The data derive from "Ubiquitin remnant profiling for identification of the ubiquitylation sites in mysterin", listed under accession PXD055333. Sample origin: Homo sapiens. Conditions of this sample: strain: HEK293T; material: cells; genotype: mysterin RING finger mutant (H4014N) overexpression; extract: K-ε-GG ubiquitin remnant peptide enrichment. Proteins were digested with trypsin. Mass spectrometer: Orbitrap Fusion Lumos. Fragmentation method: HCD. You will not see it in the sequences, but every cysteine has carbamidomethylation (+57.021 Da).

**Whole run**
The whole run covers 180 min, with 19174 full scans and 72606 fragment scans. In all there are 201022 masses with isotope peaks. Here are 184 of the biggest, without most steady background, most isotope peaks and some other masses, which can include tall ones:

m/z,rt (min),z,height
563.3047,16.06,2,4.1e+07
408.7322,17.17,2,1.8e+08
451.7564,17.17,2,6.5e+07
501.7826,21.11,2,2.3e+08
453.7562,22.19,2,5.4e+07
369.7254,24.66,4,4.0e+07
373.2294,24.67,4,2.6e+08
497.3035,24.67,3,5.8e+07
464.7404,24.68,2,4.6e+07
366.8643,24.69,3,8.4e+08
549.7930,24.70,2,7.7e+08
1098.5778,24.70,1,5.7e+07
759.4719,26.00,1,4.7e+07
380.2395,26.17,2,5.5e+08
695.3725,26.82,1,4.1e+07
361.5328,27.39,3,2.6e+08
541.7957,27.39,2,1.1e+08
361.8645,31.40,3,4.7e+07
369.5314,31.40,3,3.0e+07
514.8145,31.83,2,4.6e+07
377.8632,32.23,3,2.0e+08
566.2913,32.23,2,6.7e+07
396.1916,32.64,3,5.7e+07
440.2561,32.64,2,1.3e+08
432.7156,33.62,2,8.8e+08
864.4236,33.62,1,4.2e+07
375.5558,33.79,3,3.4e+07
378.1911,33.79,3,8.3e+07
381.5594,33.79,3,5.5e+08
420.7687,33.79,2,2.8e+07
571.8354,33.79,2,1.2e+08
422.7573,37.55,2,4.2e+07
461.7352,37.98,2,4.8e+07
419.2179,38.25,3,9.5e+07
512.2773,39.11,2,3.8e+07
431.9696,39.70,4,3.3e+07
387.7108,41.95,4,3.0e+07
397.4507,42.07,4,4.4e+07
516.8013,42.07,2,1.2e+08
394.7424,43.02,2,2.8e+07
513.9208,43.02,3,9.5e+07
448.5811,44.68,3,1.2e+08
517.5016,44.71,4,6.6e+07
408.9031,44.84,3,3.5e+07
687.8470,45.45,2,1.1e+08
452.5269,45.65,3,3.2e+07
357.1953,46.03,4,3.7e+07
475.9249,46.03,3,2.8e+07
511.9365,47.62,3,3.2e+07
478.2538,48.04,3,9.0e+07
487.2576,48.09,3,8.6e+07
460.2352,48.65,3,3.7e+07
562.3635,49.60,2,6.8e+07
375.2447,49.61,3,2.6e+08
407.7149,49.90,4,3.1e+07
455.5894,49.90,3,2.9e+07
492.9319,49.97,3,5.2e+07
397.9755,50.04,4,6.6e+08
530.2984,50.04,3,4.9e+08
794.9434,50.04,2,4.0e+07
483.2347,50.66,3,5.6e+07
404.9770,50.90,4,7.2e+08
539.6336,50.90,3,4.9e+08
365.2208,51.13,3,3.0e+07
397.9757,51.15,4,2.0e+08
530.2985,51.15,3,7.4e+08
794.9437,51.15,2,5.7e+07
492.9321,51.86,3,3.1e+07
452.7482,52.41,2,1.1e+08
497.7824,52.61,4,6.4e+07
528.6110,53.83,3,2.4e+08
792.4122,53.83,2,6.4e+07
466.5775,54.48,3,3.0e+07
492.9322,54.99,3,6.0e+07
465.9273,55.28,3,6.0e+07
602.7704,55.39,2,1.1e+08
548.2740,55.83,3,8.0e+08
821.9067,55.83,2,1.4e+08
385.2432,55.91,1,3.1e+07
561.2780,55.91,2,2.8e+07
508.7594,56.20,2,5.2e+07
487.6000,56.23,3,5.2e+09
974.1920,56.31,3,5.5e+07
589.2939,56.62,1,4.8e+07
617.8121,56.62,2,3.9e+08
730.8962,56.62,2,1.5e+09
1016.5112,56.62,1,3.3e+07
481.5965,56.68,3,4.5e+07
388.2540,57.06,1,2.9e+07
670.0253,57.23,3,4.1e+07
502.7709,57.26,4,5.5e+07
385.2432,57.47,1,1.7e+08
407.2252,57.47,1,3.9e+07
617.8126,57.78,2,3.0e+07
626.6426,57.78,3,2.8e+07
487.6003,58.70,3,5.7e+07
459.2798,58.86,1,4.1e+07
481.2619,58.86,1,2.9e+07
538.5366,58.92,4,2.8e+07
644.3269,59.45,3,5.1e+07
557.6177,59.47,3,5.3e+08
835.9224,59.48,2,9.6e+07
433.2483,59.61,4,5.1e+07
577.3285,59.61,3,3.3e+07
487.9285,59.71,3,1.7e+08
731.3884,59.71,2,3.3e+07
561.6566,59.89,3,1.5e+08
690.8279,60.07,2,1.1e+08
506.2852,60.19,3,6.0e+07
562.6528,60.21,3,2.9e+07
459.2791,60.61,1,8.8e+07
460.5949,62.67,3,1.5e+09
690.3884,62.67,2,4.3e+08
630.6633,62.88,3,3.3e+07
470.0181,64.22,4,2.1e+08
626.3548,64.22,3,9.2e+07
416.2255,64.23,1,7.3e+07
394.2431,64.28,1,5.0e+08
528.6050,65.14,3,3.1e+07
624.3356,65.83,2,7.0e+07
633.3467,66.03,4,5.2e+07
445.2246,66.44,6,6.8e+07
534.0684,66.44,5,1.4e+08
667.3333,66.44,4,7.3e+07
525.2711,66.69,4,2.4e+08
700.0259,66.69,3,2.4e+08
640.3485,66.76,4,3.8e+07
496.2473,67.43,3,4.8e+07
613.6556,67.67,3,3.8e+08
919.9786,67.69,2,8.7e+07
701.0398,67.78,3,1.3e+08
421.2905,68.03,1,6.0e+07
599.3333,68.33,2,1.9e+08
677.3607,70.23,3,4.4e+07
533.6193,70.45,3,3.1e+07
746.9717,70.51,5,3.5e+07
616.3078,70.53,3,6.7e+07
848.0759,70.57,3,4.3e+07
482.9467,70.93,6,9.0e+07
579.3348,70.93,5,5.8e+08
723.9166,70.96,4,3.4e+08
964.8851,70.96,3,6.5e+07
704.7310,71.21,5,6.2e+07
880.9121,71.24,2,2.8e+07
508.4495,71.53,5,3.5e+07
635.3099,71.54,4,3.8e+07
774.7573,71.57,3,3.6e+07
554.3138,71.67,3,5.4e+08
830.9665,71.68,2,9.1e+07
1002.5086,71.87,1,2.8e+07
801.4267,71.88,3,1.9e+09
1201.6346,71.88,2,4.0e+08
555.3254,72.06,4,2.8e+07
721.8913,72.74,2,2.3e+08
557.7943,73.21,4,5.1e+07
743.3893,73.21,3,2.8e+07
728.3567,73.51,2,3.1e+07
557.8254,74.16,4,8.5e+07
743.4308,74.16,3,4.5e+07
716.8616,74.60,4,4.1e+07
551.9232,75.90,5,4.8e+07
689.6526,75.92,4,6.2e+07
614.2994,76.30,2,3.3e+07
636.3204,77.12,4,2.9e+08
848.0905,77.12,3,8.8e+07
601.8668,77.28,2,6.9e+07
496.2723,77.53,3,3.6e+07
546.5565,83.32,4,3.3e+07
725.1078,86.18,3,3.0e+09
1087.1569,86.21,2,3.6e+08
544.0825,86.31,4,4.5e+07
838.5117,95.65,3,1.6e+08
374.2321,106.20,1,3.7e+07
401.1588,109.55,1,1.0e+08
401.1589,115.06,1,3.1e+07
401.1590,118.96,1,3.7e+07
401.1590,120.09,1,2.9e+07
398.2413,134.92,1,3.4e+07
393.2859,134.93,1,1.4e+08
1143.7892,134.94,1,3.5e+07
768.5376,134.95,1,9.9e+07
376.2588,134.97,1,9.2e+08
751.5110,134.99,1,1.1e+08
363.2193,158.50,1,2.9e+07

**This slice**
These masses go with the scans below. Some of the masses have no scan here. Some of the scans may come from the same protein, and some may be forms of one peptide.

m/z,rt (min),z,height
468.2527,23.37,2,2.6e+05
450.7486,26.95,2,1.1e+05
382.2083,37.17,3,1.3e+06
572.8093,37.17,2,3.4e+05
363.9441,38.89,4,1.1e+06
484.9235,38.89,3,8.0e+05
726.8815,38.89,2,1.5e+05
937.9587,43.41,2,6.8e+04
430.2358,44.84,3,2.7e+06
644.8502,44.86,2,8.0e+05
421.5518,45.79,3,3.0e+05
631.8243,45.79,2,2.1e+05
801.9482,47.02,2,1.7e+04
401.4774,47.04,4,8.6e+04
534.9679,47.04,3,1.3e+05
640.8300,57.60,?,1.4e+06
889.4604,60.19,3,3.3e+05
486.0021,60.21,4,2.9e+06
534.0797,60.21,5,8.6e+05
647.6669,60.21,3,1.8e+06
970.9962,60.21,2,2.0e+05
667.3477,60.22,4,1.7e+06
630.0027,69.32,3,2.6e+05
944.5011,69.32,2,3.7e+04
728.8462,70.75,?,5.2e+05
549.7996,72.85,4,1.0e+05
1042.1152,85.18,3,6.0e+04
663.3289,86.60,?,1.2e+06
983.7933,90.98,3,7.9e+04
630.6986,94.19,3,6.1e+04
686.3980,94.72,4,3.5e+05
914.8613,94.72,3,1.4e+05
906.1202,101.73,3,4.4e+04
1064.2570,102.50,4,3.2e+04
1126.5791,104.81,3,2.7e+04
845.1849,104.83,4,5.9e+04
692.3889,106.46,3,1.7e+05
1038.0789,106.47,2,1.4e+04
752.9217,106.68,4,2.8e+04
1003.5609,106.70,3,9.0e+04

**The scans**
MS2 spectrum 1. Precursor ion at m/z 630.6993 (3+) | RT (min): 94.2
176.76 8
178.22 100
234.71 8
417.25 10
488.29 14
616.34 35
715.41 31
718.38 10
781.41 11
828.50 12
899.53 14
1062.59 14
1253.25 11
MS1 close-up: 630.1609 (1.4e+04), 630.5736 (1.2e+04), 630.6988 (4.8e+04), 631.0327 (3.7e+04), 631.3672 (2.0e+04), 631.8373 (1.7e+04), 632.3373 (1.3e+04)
Top hit: GGPVK[GG]IDPLALVQAIER
Match confidence: fairly confident, 90%
Not ruled out: none
Ions assigned: 616.34 is y5+, 715.41 is y6+, 488.29 is y4+, 1062.59 is b10+, 899.53 is y8+, 828.50 is y7+, 781.41 is b7+, 417.25 is y3+

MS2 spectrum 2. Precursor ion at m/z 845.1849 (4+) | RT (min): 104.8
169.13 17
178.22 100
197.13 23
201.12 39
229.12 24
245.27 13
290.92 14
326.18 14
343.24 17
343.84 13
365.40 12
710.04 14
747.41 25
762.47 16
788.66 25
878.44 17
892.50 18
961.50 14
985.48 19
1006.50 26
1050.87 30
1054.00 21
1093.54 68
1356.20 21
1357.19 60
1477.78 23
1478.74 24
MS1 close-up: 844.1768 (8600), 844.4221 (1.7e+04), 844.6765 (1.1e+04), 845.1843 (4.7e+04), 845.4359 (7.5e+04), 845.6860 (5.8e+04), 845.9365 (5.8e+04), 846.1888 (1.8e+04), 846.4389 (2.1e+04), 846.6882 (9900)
Top hit: VEPVGNAPLLALVHK[GG]MNNCLSQMEQFPVK
Match confidence: fairly confident, 90%
Not ruled out: none
Ions assigned: 1093.54 is y9+, 201.12 is a2+, 1006.50 is y8+, 747.41 is y6+, 229.12 is b2+, 1356.20 is y22++, 892.50 is b16++, 343.24 is y3+, 878.44 is y7+, 326.18 is b3+

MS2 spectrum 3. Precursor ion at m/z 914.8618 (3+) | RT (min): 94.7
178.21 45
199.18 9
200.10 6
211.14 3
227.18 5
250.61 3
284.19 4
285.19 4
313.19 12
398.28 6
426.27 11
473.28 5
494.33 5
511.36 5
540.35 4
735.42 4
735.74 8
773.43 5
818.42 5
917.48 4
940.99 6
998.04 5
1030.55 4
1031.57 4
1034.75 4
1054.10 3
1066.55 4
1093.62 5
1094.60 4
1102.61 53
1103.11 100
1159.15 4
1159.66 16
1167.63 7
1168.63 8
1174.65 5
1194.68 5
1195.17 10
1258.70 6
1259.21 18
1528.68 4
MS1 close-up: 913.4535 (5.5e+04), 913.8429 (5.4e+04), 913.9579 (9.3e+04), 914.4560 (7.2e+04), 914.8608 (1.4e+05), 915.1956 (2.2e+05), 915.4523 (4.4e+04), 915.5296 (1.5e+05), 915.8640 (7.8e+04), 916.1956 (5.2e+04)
Top hit: LLGAALPLLTK[GG]EQLHLVMQGDVIR
Match confidence: fairly confident, 90%
Not ruled out: none
Ions assigned: 1103.11 is y18++ 13C, 1102.61 is y18++, 313.19 is internal-LGAA, 426.27 is b5+, 1195.17 is y20++ 13C, 199.18 is a2+, 1168.63 is y10+ 13C, 1167.63 is y10+, 398.28 is a5+, 200.10 is internal-GAA, 940.99 is y15++, 1258.70 is y22++, 1194.68 is y20++, 818.42 is y7+, 227.18 is b2+, 1093.62 is y18-H2O++, 917.48 is y8+, 284.19 is b3+, 1159.15 is y19++, 1030.55 is y9+, 1054.10 is y17++

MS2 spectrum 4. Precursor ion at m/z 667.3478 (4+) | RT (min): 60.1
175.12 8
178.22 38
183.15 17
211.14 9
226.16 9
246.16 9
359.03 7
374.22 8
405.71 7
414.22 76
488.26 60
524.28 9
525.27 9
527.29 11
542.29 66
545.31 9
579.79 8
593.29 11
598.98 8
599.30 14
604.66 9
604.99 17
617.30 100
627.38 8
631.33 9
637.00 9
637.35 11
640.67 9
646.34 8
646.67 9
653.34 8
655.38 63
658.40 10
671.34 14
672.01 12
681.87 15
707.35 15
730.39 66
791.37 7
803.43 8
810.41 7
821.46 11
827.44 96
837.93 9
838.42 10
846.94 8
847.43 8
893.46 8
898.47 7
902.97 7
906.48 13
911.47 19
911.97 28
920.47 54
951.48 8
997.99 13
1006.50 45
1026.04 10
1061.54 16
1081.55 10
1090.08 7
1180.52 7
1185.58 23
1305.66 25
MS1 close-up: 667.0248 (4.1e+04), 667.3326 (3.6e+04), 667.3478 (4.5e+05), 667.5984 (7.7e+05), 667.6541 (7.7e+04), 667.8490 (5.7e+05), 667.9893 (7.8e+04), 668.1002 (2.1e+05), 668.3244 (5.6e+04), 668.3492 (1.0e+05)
Top hit: KPTSQIPETK[GG]HPFSFPLENQAR
Match confidence: confident, 99%
Not ruled out: none
Ions assigned: 617.30 is y5+, 827.44 is y7+, 414.22 is y7++, 542.29 is b5+, 730.39 is y6+, 655.38 is b6+, 488.26 is y4+, 920.47 is b15++, 1006.50 is y16++, 911.97 is b15-NH3++, 1305.66 is y11+, 911.47 is b15-H2O++, 183.15 is internal-IP-CO, 1061.54 is y9+, 707.35 is internal-PETK[GG]H, 671.34 is y16+++, 997.99 is y16-NH3++, 1081.55 is b18-NH3++, 246.16 is y2+, 226.16 is b2+, 837.93 is b14-H2O++, 525.27 is b5-NH3+, 524.28 is b5-H2O+, 211.14 is internal-IP, 175.12 is y1+, 846.94 is b14++, 893.46 is y14++, 627.38 is a6+, 374.22 is y3+, 653.34 is y11++, 810.41 is y7-NH3+, 405.71 is y7-NH3++

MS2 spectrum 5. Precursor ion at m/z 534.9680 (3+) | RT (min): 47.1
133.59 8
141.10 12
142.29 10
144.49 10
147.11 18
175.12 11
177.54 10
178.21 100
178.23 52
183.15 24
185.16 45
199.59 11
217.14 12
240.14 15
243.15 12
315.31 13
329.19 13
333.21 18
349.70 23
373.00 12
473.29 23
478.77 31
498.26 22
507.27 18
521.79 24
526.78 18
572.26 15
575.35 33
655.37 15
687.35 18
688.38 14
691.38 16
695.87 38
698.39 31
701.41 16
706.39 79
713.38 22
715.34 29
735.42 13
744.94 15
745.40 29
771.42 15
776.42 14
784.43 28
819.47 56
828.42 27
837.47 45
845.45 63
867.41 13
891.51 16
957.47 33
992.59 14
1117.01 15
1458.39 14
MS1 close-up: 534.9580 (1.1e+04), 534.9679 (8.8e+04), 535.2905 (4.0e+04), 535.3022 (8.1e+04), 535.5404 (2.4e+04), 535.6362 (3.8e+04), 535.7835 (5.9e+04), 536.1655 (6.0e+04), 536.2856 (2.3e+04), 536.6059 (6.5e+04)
Top hit: LVKDQEALMK[GG]SVK
Match confidence: fairly confident, 95%
Not ruled out: none
Ions assigned: 706.39 is y5+, 819.47 is y6+, 185.16 is a2+, 695.87 is y11++, 575.35 is y4+, 745.40 is y12++, 784.43 is b7+, 713.38 is b6+, 147.11 is y1+, 333.21 is y3+, 687.35 is y11-NH3++, 688.38 is y5-H2O+

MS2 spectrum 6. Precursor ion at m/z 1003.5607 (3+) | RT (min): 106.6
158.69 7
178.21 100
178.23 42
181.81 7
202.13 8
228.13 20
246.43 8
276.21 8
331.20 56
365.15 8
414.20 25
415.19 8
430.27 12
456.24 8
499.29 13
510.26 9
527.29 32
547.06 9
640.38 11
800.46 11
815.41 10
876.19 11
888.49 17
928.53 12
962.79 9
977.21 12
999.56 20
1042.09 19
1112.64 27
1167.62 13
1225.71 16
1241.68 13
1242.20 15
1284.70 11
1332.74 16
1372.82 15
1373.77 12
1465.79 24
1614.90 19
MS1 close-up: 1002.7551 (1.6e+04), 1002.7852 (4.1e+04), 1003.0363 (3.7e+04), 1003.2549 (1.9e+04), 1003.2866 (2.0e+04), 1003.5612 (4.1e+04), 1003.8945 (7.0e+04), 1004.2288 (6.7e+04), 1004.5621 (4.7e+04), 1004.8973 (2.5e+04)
Top hit: ADLNIILSSPEQLELFLLAQQK[GG]VPSK
Match confidence: fairly confident, 90%
Not ruled out: none
Ions assigned: 331.20 is y3+, 527.29 is b5+, 1112.64 is y9+, 414.20 is b4+, 999.56 is y8+, 228.13 is internal-LN, 1614.90 is y13+, 1225.71 is y10+, 1372.82 is y11+, 499.29 is a5+, 1241.68 is y21++, 430.27 is y4+, 928.53 is y7+, 640.38 is b6+, 800.46 is y6+, 510.26 is b5-NH3+, 456.24 is y7-NH3++

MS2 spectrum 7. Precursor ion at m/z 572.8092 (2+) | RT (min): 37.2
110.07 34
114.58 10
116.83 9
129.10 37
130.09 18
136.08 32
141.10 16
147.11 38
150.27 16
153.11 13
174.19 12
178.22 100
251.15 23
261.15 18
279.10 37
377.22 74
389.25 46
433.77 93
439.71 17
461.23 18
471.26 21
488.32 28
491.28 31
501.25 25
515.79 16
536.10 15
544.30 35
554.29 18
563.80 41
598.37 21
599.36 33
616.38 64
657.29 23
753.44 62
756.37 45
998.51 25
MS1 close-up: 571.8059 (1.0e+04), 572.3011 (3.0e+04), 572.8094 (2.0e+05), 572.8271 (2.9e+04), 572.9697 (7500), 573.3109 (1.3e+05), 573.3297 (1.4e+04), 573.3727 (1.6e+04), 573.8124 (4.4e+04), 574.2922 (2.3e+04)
Top hit: YDLHQVK[GG]K
Match confidence: confident, 99%
Not ruled out: none
Ions assigned: 433.77 is y6++, 377.22 is y5++, 616.38 is y4+, 753.44 is y5+, 389.25 is y2+, 756.37 is b6+, 563.80 is parent-H2O++, 147.11 is y1+, 129.10 is y1-H2O+, 279.10 is b2+, 110.07 is immonium H, 599.36 is y4-NH3+, 136.08 is immonium Y, 491.28 is y7++, 488.32 is y3+, 998.51 is b7+, 657.29 is b5+, 251.15 is internal-LH, 598.37 is y4-H2O+, 130.09 is y1-NH3+

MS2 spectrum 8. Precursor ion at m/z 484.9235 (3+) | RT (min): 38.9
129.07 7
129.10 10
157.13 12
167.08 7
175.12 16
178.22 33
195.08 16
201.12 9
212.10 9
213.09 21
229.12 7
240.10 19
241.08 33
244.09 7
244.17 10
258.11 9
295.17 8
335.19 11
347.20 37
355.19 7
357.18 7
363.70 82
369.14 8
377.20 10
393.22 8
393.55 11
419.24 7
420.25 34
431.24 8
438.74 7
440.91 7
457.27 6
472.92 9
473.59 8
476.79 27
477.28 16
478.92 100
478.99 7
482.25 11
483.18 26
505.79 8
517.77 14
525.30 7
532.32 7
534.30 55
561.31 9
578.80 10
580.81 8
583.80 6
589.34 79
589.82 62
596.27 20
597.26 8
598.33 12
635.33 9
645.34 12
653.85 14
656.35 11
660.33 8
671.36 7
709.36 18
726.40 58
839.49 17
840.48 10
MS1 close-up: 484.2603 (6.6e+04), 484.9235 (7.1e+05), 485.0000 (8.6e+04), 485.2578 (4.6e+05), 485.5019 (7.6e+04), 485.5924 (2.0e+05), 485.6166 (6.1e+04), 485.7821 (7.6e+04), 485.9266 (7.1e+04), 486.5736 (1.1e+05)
Top hit: QEQDLLHK[GG]TAR
Match confidence: confident, 99%
Not ruled out: none
Ions assigned: 478.92 is parent-H2O+++, 363.70 is y5++, 589.34 is y4+, 589.82 is y9-NH3++, 726.40 is y5+, 534.30 is y8++, 347.20 is y3+, 420.25 is y6++, 241.08 is b2-NH3+, 476.79 is y7++, 483.18 is b4-H2O+, 596.27 is b5-H2O+, 240.10 is b2-H2O+, 709.36 is b6-H2O+, 839.49 is y6+, 175.12 is y1+, 653.85 is y10-H2O++, 598.33 is y9++, 258.11 is b2+, 201.12 is internal-DL-CO, 295.17 is y4++, 369.14 is b3-NH3+, 357.18 is internal-QDL, 229.12 is internal-DL, 525.30 is y8-H2O++, 244.09 is internal-QD, 355.19 is y5-NH3++

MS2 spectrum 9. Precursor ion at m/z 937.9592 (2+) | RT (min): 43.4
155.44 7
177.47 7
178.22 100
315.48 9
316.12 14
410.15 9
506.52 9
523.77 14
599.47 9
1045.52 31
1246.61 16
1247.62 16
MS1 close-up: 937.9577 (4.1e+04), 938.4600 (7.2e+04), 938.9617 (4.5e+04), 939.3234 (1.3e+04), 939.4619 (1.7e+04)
Top hit: GEEVTLSNPK[GG]GSQEGTK
Match confidence: tentative, 55%
Not ruled out: none
Ions assigned: 1045.52 is y9+, 1247.62 is y11+ 13C, 1246.61 is y11+, 316.12 is b3+

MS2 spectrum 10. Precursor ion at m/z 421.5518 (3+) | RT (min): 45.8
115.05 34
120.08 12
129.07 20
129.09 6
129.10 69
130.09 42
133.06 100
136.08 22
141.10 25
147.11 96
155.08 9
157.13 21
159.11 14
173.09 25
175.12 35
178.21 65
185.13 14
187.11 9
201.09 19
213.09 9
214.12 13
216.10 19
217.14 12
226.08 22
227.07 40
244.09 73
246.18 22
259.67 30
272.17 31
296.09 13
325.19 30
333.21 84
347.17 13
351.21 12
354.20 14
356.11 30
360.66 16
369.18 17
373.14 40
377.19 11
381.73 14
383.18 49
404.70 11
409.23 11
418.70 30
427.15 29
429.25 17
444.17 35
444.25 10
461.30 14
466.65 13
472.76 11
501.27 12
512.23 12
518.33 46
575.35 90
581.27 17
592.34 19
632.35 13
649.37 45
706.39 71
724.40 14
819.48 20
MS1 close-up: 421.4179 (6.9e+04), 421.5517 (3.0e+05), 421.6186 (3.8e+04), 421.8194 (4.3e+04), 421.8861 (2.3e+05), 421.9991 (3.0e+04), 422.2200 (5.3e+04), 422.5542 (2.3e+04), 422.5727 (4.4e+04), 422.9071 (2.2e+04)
Against scan 5, this peptide measures about 340.25 Da lighter. Recurring here: scan 5's y1+, y3+, y4+, y5+ and y6+. Shifted by that mass: scan 5's b6+ to 373.14 (b3+ here), b7+ to 444.17 (b4+ here).
Top hit: DQEALMK[GG]SVK
Match confidence: confident, 99%
Not ruled out: none
Ions assigned: 147.11 is y1+, 575.35 is y4+, 333.21 is y3+, 244.09 is b2+, 706.39 is y5+, 129.10 is y1-H2O+, 130.09 is y1-NH3+, 373.14 is b3+, 227.07 is b2-NH3+, 444.17 is b4+, 356.11 is b3-NH3+, 427.15 is b4-NH3+, 173.09 is internal-EA-CO, 246.18 is y2+, 226.08 is b2-H2O+, 157.13 is internal-AL-CO, 819.48 is y6+, 201.09 is internal-EA, 216.10 is a2+, 159.11 is internal-SV-CO, 185.13 is internal-AL, 187.11 is internal-SV

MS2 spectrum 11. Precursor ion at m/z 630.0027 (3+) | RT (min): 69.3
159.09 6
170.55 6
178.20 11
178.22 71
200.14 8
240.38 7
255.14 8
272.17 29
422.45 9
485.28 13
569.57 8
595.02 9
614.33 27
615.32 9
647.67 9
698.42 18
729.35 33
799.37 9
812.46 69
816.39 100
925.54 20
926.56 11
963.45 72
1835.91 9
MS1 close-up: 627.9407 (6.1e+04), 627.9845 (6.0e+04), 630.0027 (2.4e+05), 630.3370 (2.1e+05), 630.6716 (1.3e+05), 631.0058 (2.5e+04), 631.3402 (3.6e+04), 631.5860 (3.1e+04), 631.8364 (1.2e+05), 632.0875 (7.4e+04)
Top hit: K[GG]LVGSVNLFSDENVPR
Match confidence: confident, 99%
Not ruled out: none
Ions assigned: 816.39 is y7+, 963.45 is y8+, 812.46 is b7+, 729.35 is y6+, 272.17 is y2+, 614.33 is y5+, 925.54 is b8+, 698.42 is b6+, 485.28 is y4+, 255.14 is y2-NH3+

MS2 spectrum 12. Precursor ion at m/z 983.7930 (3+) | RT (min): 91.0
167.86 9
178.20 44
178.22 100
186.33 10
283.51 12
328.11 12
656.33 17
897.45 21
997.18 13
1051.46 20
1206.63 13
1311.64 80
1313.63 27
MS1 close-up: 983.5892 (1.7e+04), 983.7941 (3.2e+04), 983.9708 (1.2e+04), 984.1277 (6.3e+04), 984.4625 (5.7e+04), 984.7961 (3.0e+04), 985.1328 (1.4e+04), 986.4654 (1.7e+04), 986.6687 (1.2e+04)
Top hit: K[GG]TFESTENPDDFLPSVMTCVNYLK
Match confidence: tentative, 60%
Not ruled out: none
Ions assigned: 1311.64 is y11+, 897.45 is y7+, 1051.46 is b8+, 656.33 is y11++, 328.11 is internal-PDD

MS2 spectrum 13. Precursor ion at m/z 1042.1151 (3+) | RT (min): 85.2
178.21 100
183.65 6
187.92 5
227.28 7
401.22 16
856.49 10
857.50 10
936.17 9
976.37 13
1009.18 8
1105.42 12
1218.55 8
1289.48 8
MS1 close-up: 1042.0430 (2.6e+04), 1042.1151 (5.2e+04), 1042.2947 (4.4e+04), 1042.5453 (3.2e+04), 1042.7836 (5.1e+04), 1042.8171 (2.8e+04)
Top hit: QFK[GG]FAPEM[Oxidation]DDYVGTFLEGCQDDPER
Match confidence: tentative, 60%
Not ruled out: none
Ions assigned: 401.22 is y3+, 976.37 is y8+, 1105.42 is y9+

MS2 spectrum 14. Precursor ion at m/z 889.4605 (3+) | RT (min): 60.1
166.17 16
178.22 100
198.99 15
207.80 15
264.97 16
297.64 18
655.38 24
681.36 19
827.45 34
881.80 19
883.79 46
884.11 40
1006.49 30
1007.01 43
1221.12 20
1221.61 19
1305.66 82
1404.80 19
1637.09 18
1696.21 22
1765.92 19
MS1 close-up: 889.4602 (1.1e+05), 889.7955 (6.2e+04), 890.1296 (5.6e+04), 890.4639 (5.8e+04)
The same neutral mass as scan 4, at another charge and at about the same time. Recurring here: scan 4's b6+, y7+, y11+ and y16++.
Top hit: KPTSQIPETK[GG]HPFSFPLENQAR
Match confidence: tentative, 60%
Not ruled out: none
Ions assigned: 1305.66 is y11+, 883.79 is parent-NH3+++, 827.45 is y7+, 1006.49 is y16++, 655.38 is b6+, 1221.12 is y20++, 681.36 is b11++

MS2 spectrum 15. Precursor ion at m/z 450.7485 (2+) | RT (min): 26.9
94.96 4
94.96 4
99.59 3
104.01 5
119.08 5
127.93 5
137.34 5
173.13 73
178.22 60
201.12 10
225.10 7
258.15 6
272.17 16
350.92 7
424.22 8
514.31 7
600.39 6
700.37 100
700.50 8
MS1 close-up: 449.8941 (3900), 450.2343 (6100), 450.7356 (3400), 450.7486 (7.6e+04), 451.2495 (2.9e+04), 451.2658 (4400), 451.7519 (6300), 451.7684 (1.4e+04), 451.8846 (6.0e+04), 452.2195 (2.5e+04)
Top hit: SLGEK[GG]PR
Match confidence: confident, 98%
Not ruled out: none
Ions assigned: 700.37 is y5+, 173.13 is a2+, 272.17 is y2+, 201.12 is b2+, 514.31 is y3+, 258.15 is b3+

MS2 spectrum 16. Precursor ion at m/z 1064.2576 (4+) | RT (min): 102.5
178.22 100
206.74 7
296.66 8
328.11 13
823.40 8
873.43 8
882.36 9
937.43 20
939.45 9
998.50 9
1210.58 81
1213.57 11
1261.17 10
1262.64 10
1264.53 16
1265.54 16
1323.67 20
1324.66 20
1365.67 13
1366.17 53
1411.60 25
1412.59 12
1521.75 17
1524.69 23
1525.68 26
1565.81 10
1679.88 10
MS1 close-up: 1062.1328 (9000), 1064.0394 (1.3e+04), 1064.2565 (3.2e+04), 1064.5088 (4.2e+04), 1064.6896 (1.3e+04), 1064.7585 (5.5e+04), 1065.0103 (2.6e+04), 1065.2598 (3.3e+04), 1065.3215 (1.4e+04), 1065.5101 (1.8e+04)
Top hit: KTFESTENPDDFLPSVMTCVNYLK[GG]LPDYSSIEIMR
Match confidence: tentative, 60%
Not ruled out: none
Ions assigned: 1210.58 is y10+, 1525.68 is b13+ 13C, 1411.60 is b12+, 1524.69 is b13+, 1324.66 is y11+ 13C, 1323.67 is y11+, 937.43 is b8+, 1265.54 is b11+ 13C, 1264.53 is b11+, 328.11 is internal-PDD, 1365.67 is y22++, 1565.81 is y12+, 998.50 is y8+

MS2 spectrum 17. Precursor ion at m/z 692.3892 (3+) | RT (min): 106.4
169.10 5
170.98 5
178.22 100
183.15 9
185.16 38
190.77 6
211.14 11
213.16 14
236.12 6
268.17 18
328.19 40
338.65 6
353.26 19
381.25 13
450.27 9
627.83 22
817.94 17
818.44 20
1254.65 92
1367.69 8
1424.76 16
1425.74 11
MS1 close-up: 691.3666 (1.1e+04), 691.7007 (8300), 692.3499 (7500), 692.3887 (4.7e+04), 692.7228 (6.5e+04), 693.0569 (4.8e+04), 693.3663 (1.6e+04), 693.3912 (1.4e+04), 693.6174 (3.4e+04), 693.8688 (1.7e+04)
Top hit: LVDLPLGLPFYK[GG]WMLR
Match confidence: fairly confident, 90%
Not ruled out: none
Ions assigned: 1254.65 is y8+, 328.19 is b3+, 185.16 is a2+, 627.83 is y8++, 818.44 is y12++ 13C, 268.17 is internal-PLG, 817.94 is y12++, 1424.76 is y10+, 213.16 is b2+, 381.25 is internal-LPLG, 211.14 is internal-LP, 183.15 is internal-LP-CO

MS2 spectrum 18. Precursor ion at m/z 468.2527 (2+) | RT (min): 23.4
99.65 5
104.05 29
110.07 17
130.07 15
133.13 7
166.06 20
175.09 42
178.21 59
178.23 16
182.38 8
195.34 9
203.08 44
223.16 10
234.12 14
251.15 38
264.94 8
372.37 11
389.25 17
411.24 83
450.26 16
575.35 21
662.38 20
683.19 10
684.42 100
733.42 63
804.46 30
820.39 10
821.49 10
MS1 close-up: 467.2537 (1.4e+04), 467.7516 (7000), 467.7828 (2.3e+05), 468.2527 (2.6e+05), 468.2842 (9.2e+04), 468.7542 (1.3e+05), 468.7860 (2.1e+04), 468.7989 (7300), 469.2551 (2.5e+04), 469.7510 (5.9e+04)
Top hit: MAASSVK[GG]K
Match confidence: leaning, 65%
Not ruled out: MAASSVKK[GG] - doubtful, 35%
The doubt is over which residue is modified.
Ions assigned, taking the likeliest candidate: 733.42 is y6+, 203.08 is b2+, 175.09 is a2+, 804.46 is y7+, 104.05 is immonium M, 575.35 is y4+, 662.38 is y5+, 389.25 is y2+

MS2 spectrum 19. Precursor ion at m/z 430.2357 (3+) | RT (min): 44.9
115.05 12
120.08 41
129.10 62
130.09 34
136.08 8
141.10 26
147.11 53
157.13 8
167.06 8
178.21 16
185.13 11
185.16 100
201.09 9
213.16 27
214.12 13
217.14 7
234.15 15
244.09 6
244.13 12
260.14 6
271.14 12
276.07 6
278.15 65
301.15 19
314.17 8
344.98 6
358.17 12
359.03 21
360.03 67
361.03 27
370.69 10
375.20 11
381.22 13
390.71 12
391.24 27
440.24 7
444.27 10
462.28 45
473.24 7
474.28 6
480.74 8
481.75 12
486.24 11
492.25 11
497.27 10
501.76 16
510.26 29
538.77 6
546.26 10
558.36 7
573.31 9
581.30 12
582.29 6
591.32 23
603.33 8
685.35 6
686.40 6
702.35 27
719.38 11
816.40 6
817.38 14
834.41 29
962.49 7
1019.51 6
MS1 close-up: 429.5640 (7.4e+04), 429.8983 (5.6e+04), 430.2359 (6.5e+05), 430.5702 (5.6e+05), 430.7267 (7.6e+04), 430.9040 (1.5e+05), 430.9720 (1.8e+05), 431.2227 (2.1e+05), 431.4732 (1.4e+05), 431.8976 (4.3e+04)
Top hit: LVK[GG]DQEALMK
Match confidence: confident, 99%
Not ruled out: none
Ions assigned: 185.16 is a2+, 278.15 is y2+, 129.10 is y1-H2O+, 147.11 is y1+, 462.28 is y4+, 130.09 is y1-NH3+, 834.41 is y7+, 213.16 is b2+, 702.35 is y6-NH3+, 391.24 is y3+, 591.32 is y5+, 817.38 is y7-NH3+, 358.17 is internal-K[GG]D, 486.24 is internal-K[GG]DQ, 185.13 is internal-AL, 719.38 is y6+, 444.27 is y4-H2O+, 497.27 is b8-H2O++, 573.31 is y5-H2O+, 201.09 is internal-EA, 157.13 is internal-AL-CO, 314.17 is internal-EAL, 816.40 is y7-H2O+, 538.77 is y8++, 260.14 is y2-H2O+, 244.09 is internal-DQ

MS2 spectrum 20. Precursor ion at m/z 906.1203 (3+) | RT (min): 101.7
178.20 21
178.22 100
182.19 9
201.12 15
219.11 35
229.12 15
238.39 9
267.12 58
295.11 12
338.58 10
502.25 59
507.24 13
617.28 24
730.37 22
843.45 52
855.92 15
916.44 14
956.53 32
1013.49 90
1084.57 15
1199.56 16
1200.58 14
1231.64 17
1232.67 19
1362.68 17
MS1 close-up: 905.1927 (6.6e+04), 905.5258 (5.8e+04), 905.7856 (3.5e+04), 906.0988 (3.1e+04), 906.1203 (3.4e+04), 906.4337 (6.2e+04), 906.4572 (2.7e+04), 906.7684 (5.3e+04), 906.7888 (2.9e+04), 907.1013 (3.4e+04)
Top hit: EVVEQGLLK[GG]MQFWPASYLCFR as its M+1 isotope
Match confidence: tentative, 60%
Not ruled out: none
Ions assigned: 1013.49 is y8+, 1199.56 is y9+, 229.12 is b2+, 201.12 is a2+, 916.44 is y7+, 507.24 is y8++

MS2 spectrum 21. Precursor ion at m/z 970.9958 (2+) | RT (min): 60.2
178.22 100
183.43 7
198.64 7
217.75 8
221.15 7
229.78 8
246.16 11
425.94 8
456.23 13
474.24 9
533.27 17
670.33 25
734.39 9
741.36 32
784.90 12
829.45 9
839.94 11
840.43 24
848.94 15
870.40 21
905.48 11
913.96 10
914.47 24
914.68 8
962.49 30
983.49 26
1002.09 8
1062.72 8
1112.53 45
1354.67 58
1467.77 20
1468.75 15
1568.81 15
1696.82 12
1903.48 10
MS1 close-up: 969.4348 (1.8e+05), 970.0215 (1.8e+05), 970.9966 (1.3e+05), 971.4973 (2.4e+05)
Top hit: MLQTLK[GG]ELEAHSAEAR
Match confidence: confident, 99%
Not ruled out: none
Ions assigned: 1354.67 is y11+, 1112.53 is y10+, 741.36 is y7+, 962.49 is parent-NH3++, 983.49 is y9+, 670.33 is y6+, 840.43 is y14-NH3++, 870.40 is y8+, 1467.77 is y12+, 533.27 is y5+, 848.94 is y14++, 1568.81 is y13+, 456.23 is b4-H2O+, 784.90 is y13++, 905.48 is y15++, 839.94 is y14-H2O++, 246.16 is y2+, 829.45 is b6+, 734.39 is y12++, 474.24 is b4+

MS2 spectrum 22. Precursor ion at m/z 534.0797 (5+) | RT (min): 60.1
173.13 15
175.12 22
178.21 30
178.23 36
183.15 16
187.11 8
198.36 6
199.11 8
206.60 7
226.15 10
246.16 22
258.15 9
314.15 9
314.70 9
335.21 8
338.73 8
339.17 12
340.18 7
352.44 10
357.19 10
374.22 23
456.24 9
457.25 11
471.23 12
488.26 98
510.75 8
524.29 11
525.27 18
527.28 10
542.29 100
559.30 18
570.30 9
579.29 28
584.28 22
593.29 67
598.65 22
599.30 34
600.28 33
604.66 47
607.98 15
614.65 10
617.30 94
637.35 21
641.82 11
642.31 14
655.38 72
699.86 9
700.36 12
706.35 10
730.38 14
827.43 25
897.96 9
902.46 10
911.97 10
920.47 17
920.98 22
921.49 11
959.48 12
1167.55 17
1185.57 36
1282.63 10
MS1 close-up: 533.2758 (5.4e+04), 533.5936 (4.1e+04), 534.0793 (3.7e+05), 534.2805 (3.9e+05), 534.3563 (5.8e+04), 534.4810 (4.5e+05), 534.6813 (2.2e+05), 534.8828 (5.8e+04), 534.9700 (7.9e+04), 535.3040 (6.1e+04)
Same neutral mass as scan 4, in a different charge state and at about the same time. Shared peaks include that scan's b15++, y1+, y2+, y3+, y4+, y5+, y6+ and y7+.
Top hit: KPTSQIPETK[GG]HPFSFPLENQAR
Match confidence: fairly confident, 90%
Not ruled out: none
Ions assigned: 542.29 is b5+, 488.26 is y4+, 617.30 is y5+, 655.38 is b6+, 599.30 is y5-H2O+, 600.28 is y5-NH3+, 827.43 is y7+, 374.22 is y3+, 246.16 is y2+, 175.12 is y1+, 920.98 is b15++ 13C, 525.27 is b5-NH3+, 920.47 is b15++, 730.38 is y6+, 471.23 is y4-NH3+, 524.29 is b5-H2O+, 357.19 is y3-NH3+, 911.97 is b15-NH3++, 226.15 is b2+, 199.11 is b4-NH3++

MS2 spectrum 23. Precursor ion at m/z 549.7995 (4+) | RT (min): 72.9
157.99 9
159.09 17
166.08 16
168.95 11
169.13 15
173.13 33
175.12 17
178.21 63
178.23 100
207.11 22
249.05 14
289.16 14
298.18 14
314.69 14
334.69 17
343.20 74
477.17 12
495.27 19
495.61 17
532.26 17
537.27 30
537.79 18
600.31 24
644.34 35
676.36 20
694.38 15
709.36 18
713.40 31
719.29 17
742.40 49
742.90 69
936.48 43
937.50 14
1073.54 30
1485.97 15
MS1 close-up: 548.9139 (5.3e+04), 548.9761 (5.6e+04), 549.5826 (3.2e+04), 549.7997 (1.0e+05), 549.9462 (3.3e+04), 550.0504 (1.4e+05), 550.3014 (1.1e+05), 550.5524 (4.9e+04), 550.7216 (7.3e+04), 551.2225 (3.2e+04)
Top hit: K[GG]GGKDIPVTIHNLEEYLR
Match confidence: tentative, 50%
Not ruled out: KGGK[GG]DIPVTIHNLEEYLR - tentative, 40%
The doubt is over which residue is modified.
Ions assigned, taking the likeliest candidate: 742.90 is y12++ 13C, 742.40 is y12++, 936.48 is y7+, 644.34 is y10++, 713.40 is b6+, 537.27 is y8++, 1073.54 is y8+, 600.31 is b5+, 495.27 is y12+++, 709.36 is y5+, 175.12 is y1+

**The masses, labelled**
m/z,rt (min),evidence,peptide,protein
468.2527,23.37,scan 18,MAASSVK[GG]K (site uncertain),MYBBP1A
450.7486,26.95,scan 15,SLGEK[GG]PR,MYBBP1A
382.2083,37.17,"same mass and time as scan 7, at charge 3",YDLHQVK[GG]K,MYBBP1A
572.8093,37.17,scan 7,YDLHQVK[GG]K,MYBBP1A
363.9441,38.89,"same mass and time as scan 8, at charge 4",QEQDLLHK[GG]TAR,MYBBP1A
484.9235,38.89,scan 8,QEQDLLHK[GG]TAR,MYBBP1A
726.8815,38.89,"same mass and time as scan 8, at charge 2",QEQDLLHK[GG]TAR,MYBBP1A
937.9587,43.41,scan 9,GEEVTLSNPK[GG]GSQEGTK (uncertain),"TRIP12, if the peptide is right"
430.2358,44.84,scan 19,LVK[GG]DQEALMK,MYBBP1A
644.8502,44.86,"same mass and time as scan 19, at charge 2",LVK[GG]DQEALMK,MYBBP1A
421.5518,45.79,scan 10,DQEALMK[GG]SVK,MYBBP1A
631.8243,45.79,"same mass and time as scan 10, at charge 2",DQEALMK[GG]SVK,MYBBP1A
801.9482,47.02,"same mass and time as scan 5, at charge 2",LVKDQEALMK[GG]SVK,MYBBP1A
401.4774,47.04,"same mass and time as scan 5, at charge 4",LVKDQEALMK[GG]SVK,MYBBP1A
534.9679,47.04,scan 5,LVKDQEALMK[GG]SVK,MYBBP1A
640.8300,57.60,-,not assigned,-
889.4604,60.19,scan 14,KPTSQIPETK[GG]HPFSFPLENQAR (uncertain),"MYBBP1A, if the peptide is right"
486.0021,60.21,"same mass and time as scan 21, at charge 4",MLQTLK[GG]ELEAHSAEAR,MYBBP1A
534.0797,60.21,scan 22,KPTSQIPETK[GG]HPFSFPLENQAR,MYBBP1A
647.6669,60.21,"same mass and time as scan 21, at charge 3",MLQTLK[GG]ELEAHSAEAR,MYBBP1A
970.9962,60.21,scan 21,MLQTLK[GG]ELEAHSAEAR,MYBBP1A
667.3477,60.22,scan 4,KPTSQIPETK[GG]HPFSFPLENQAR,MYBBP1A
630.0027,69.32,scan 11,K[GG]LVGSVNLFSDENVPR,MYBBP1A
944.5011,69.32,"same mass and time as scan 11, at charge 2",K[GG]LVGSVNLFSDENVPR,MYBBP1A
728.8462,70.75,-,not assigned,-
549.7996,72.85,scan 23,K[GG]GGKDIPVTIHNLEEYLR (site uncertain),TRIP12
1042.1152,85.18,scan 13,QFK[GG]FAPEM[Oxidation]DDYVGTFLEGCQDDPER (uncertain),"MYBBP1A, if the peptide is right"
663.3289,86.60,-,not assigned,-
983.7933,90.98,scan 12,K[GG]TFESTENPDDFLPSVMTCVNYLK (uncertain),"TRIP12, if the peptide is right"
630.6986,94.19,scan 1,GGPVK[GG]IDPLALVQAIER,TRIP12
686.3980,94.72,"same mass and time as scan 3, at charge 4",LLGAALPLLTK[GG]EQLHLVMQGDVIR,MYBBP1A
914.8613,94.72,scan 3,LLGAALPLLTK[GG]EQLHLVMQGDVIR,MYBBP1A
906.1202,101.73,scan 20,EVVEQGLLK[GG]MQFWPASYLCFR as its M+1 isotope (uncertain),"MYBBP1A, if the peptide is right"
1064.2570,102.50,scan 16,KTFESTENPDDFLPSVMTCVNYLK[GG]LPDYSSIEIMR (uncertain),"TRIP12, if the peptide is right"
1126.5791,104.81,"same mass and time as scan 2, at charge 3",VEPVGNAPLLALVHK[GG]MNNCLSQMEQFPVK,TRIP12
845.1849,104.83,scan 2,VEPVGNAPLLALVHK[GG]MNNCLSQMEQFPVK,TRIP12
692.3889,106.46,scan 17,LVDLPLGLPFYK[GG]WMLR,TRIP12
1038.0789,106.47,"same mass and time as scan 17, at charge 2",LVDLPLGLPFYK[GG]WMLR,TRIP12
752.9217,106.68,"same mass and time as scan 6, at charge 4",ADLNIILSSPEQLELFLLAQQK[GG]VPSK,MYBBP1A
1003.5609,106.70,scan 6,ADLNIILSSPEQLELFLLAQQK[GG]VPSK,MYBBP1A

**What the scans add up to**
- Scans 1, 2, 17 and 23: 4 peptides of E3 ubiquitin-protein ligase TRIP12 (TRIP12, Q14669). These scans cover residues 1207-1235, 1284-1300, 1713-1728 and 1806-1823 of its 1992 residues. Scans 9, 12 and 16 may belong here too.
- Scans 3, 4, 5, 6, 7, 8, 10, 11, 15, 18, 19, 21 and 22: 12 peptides of Myb-binding protein 1A (MYBBP1A, Q9BQG0). These scans cover residues 119-126, 149-161, 203-228, 231-246, 253-260, 308-331, 489-510, 576-591, 627-633 and 867-877 of its 1328 residues. Scans 13, 14 and 20 may belong here too.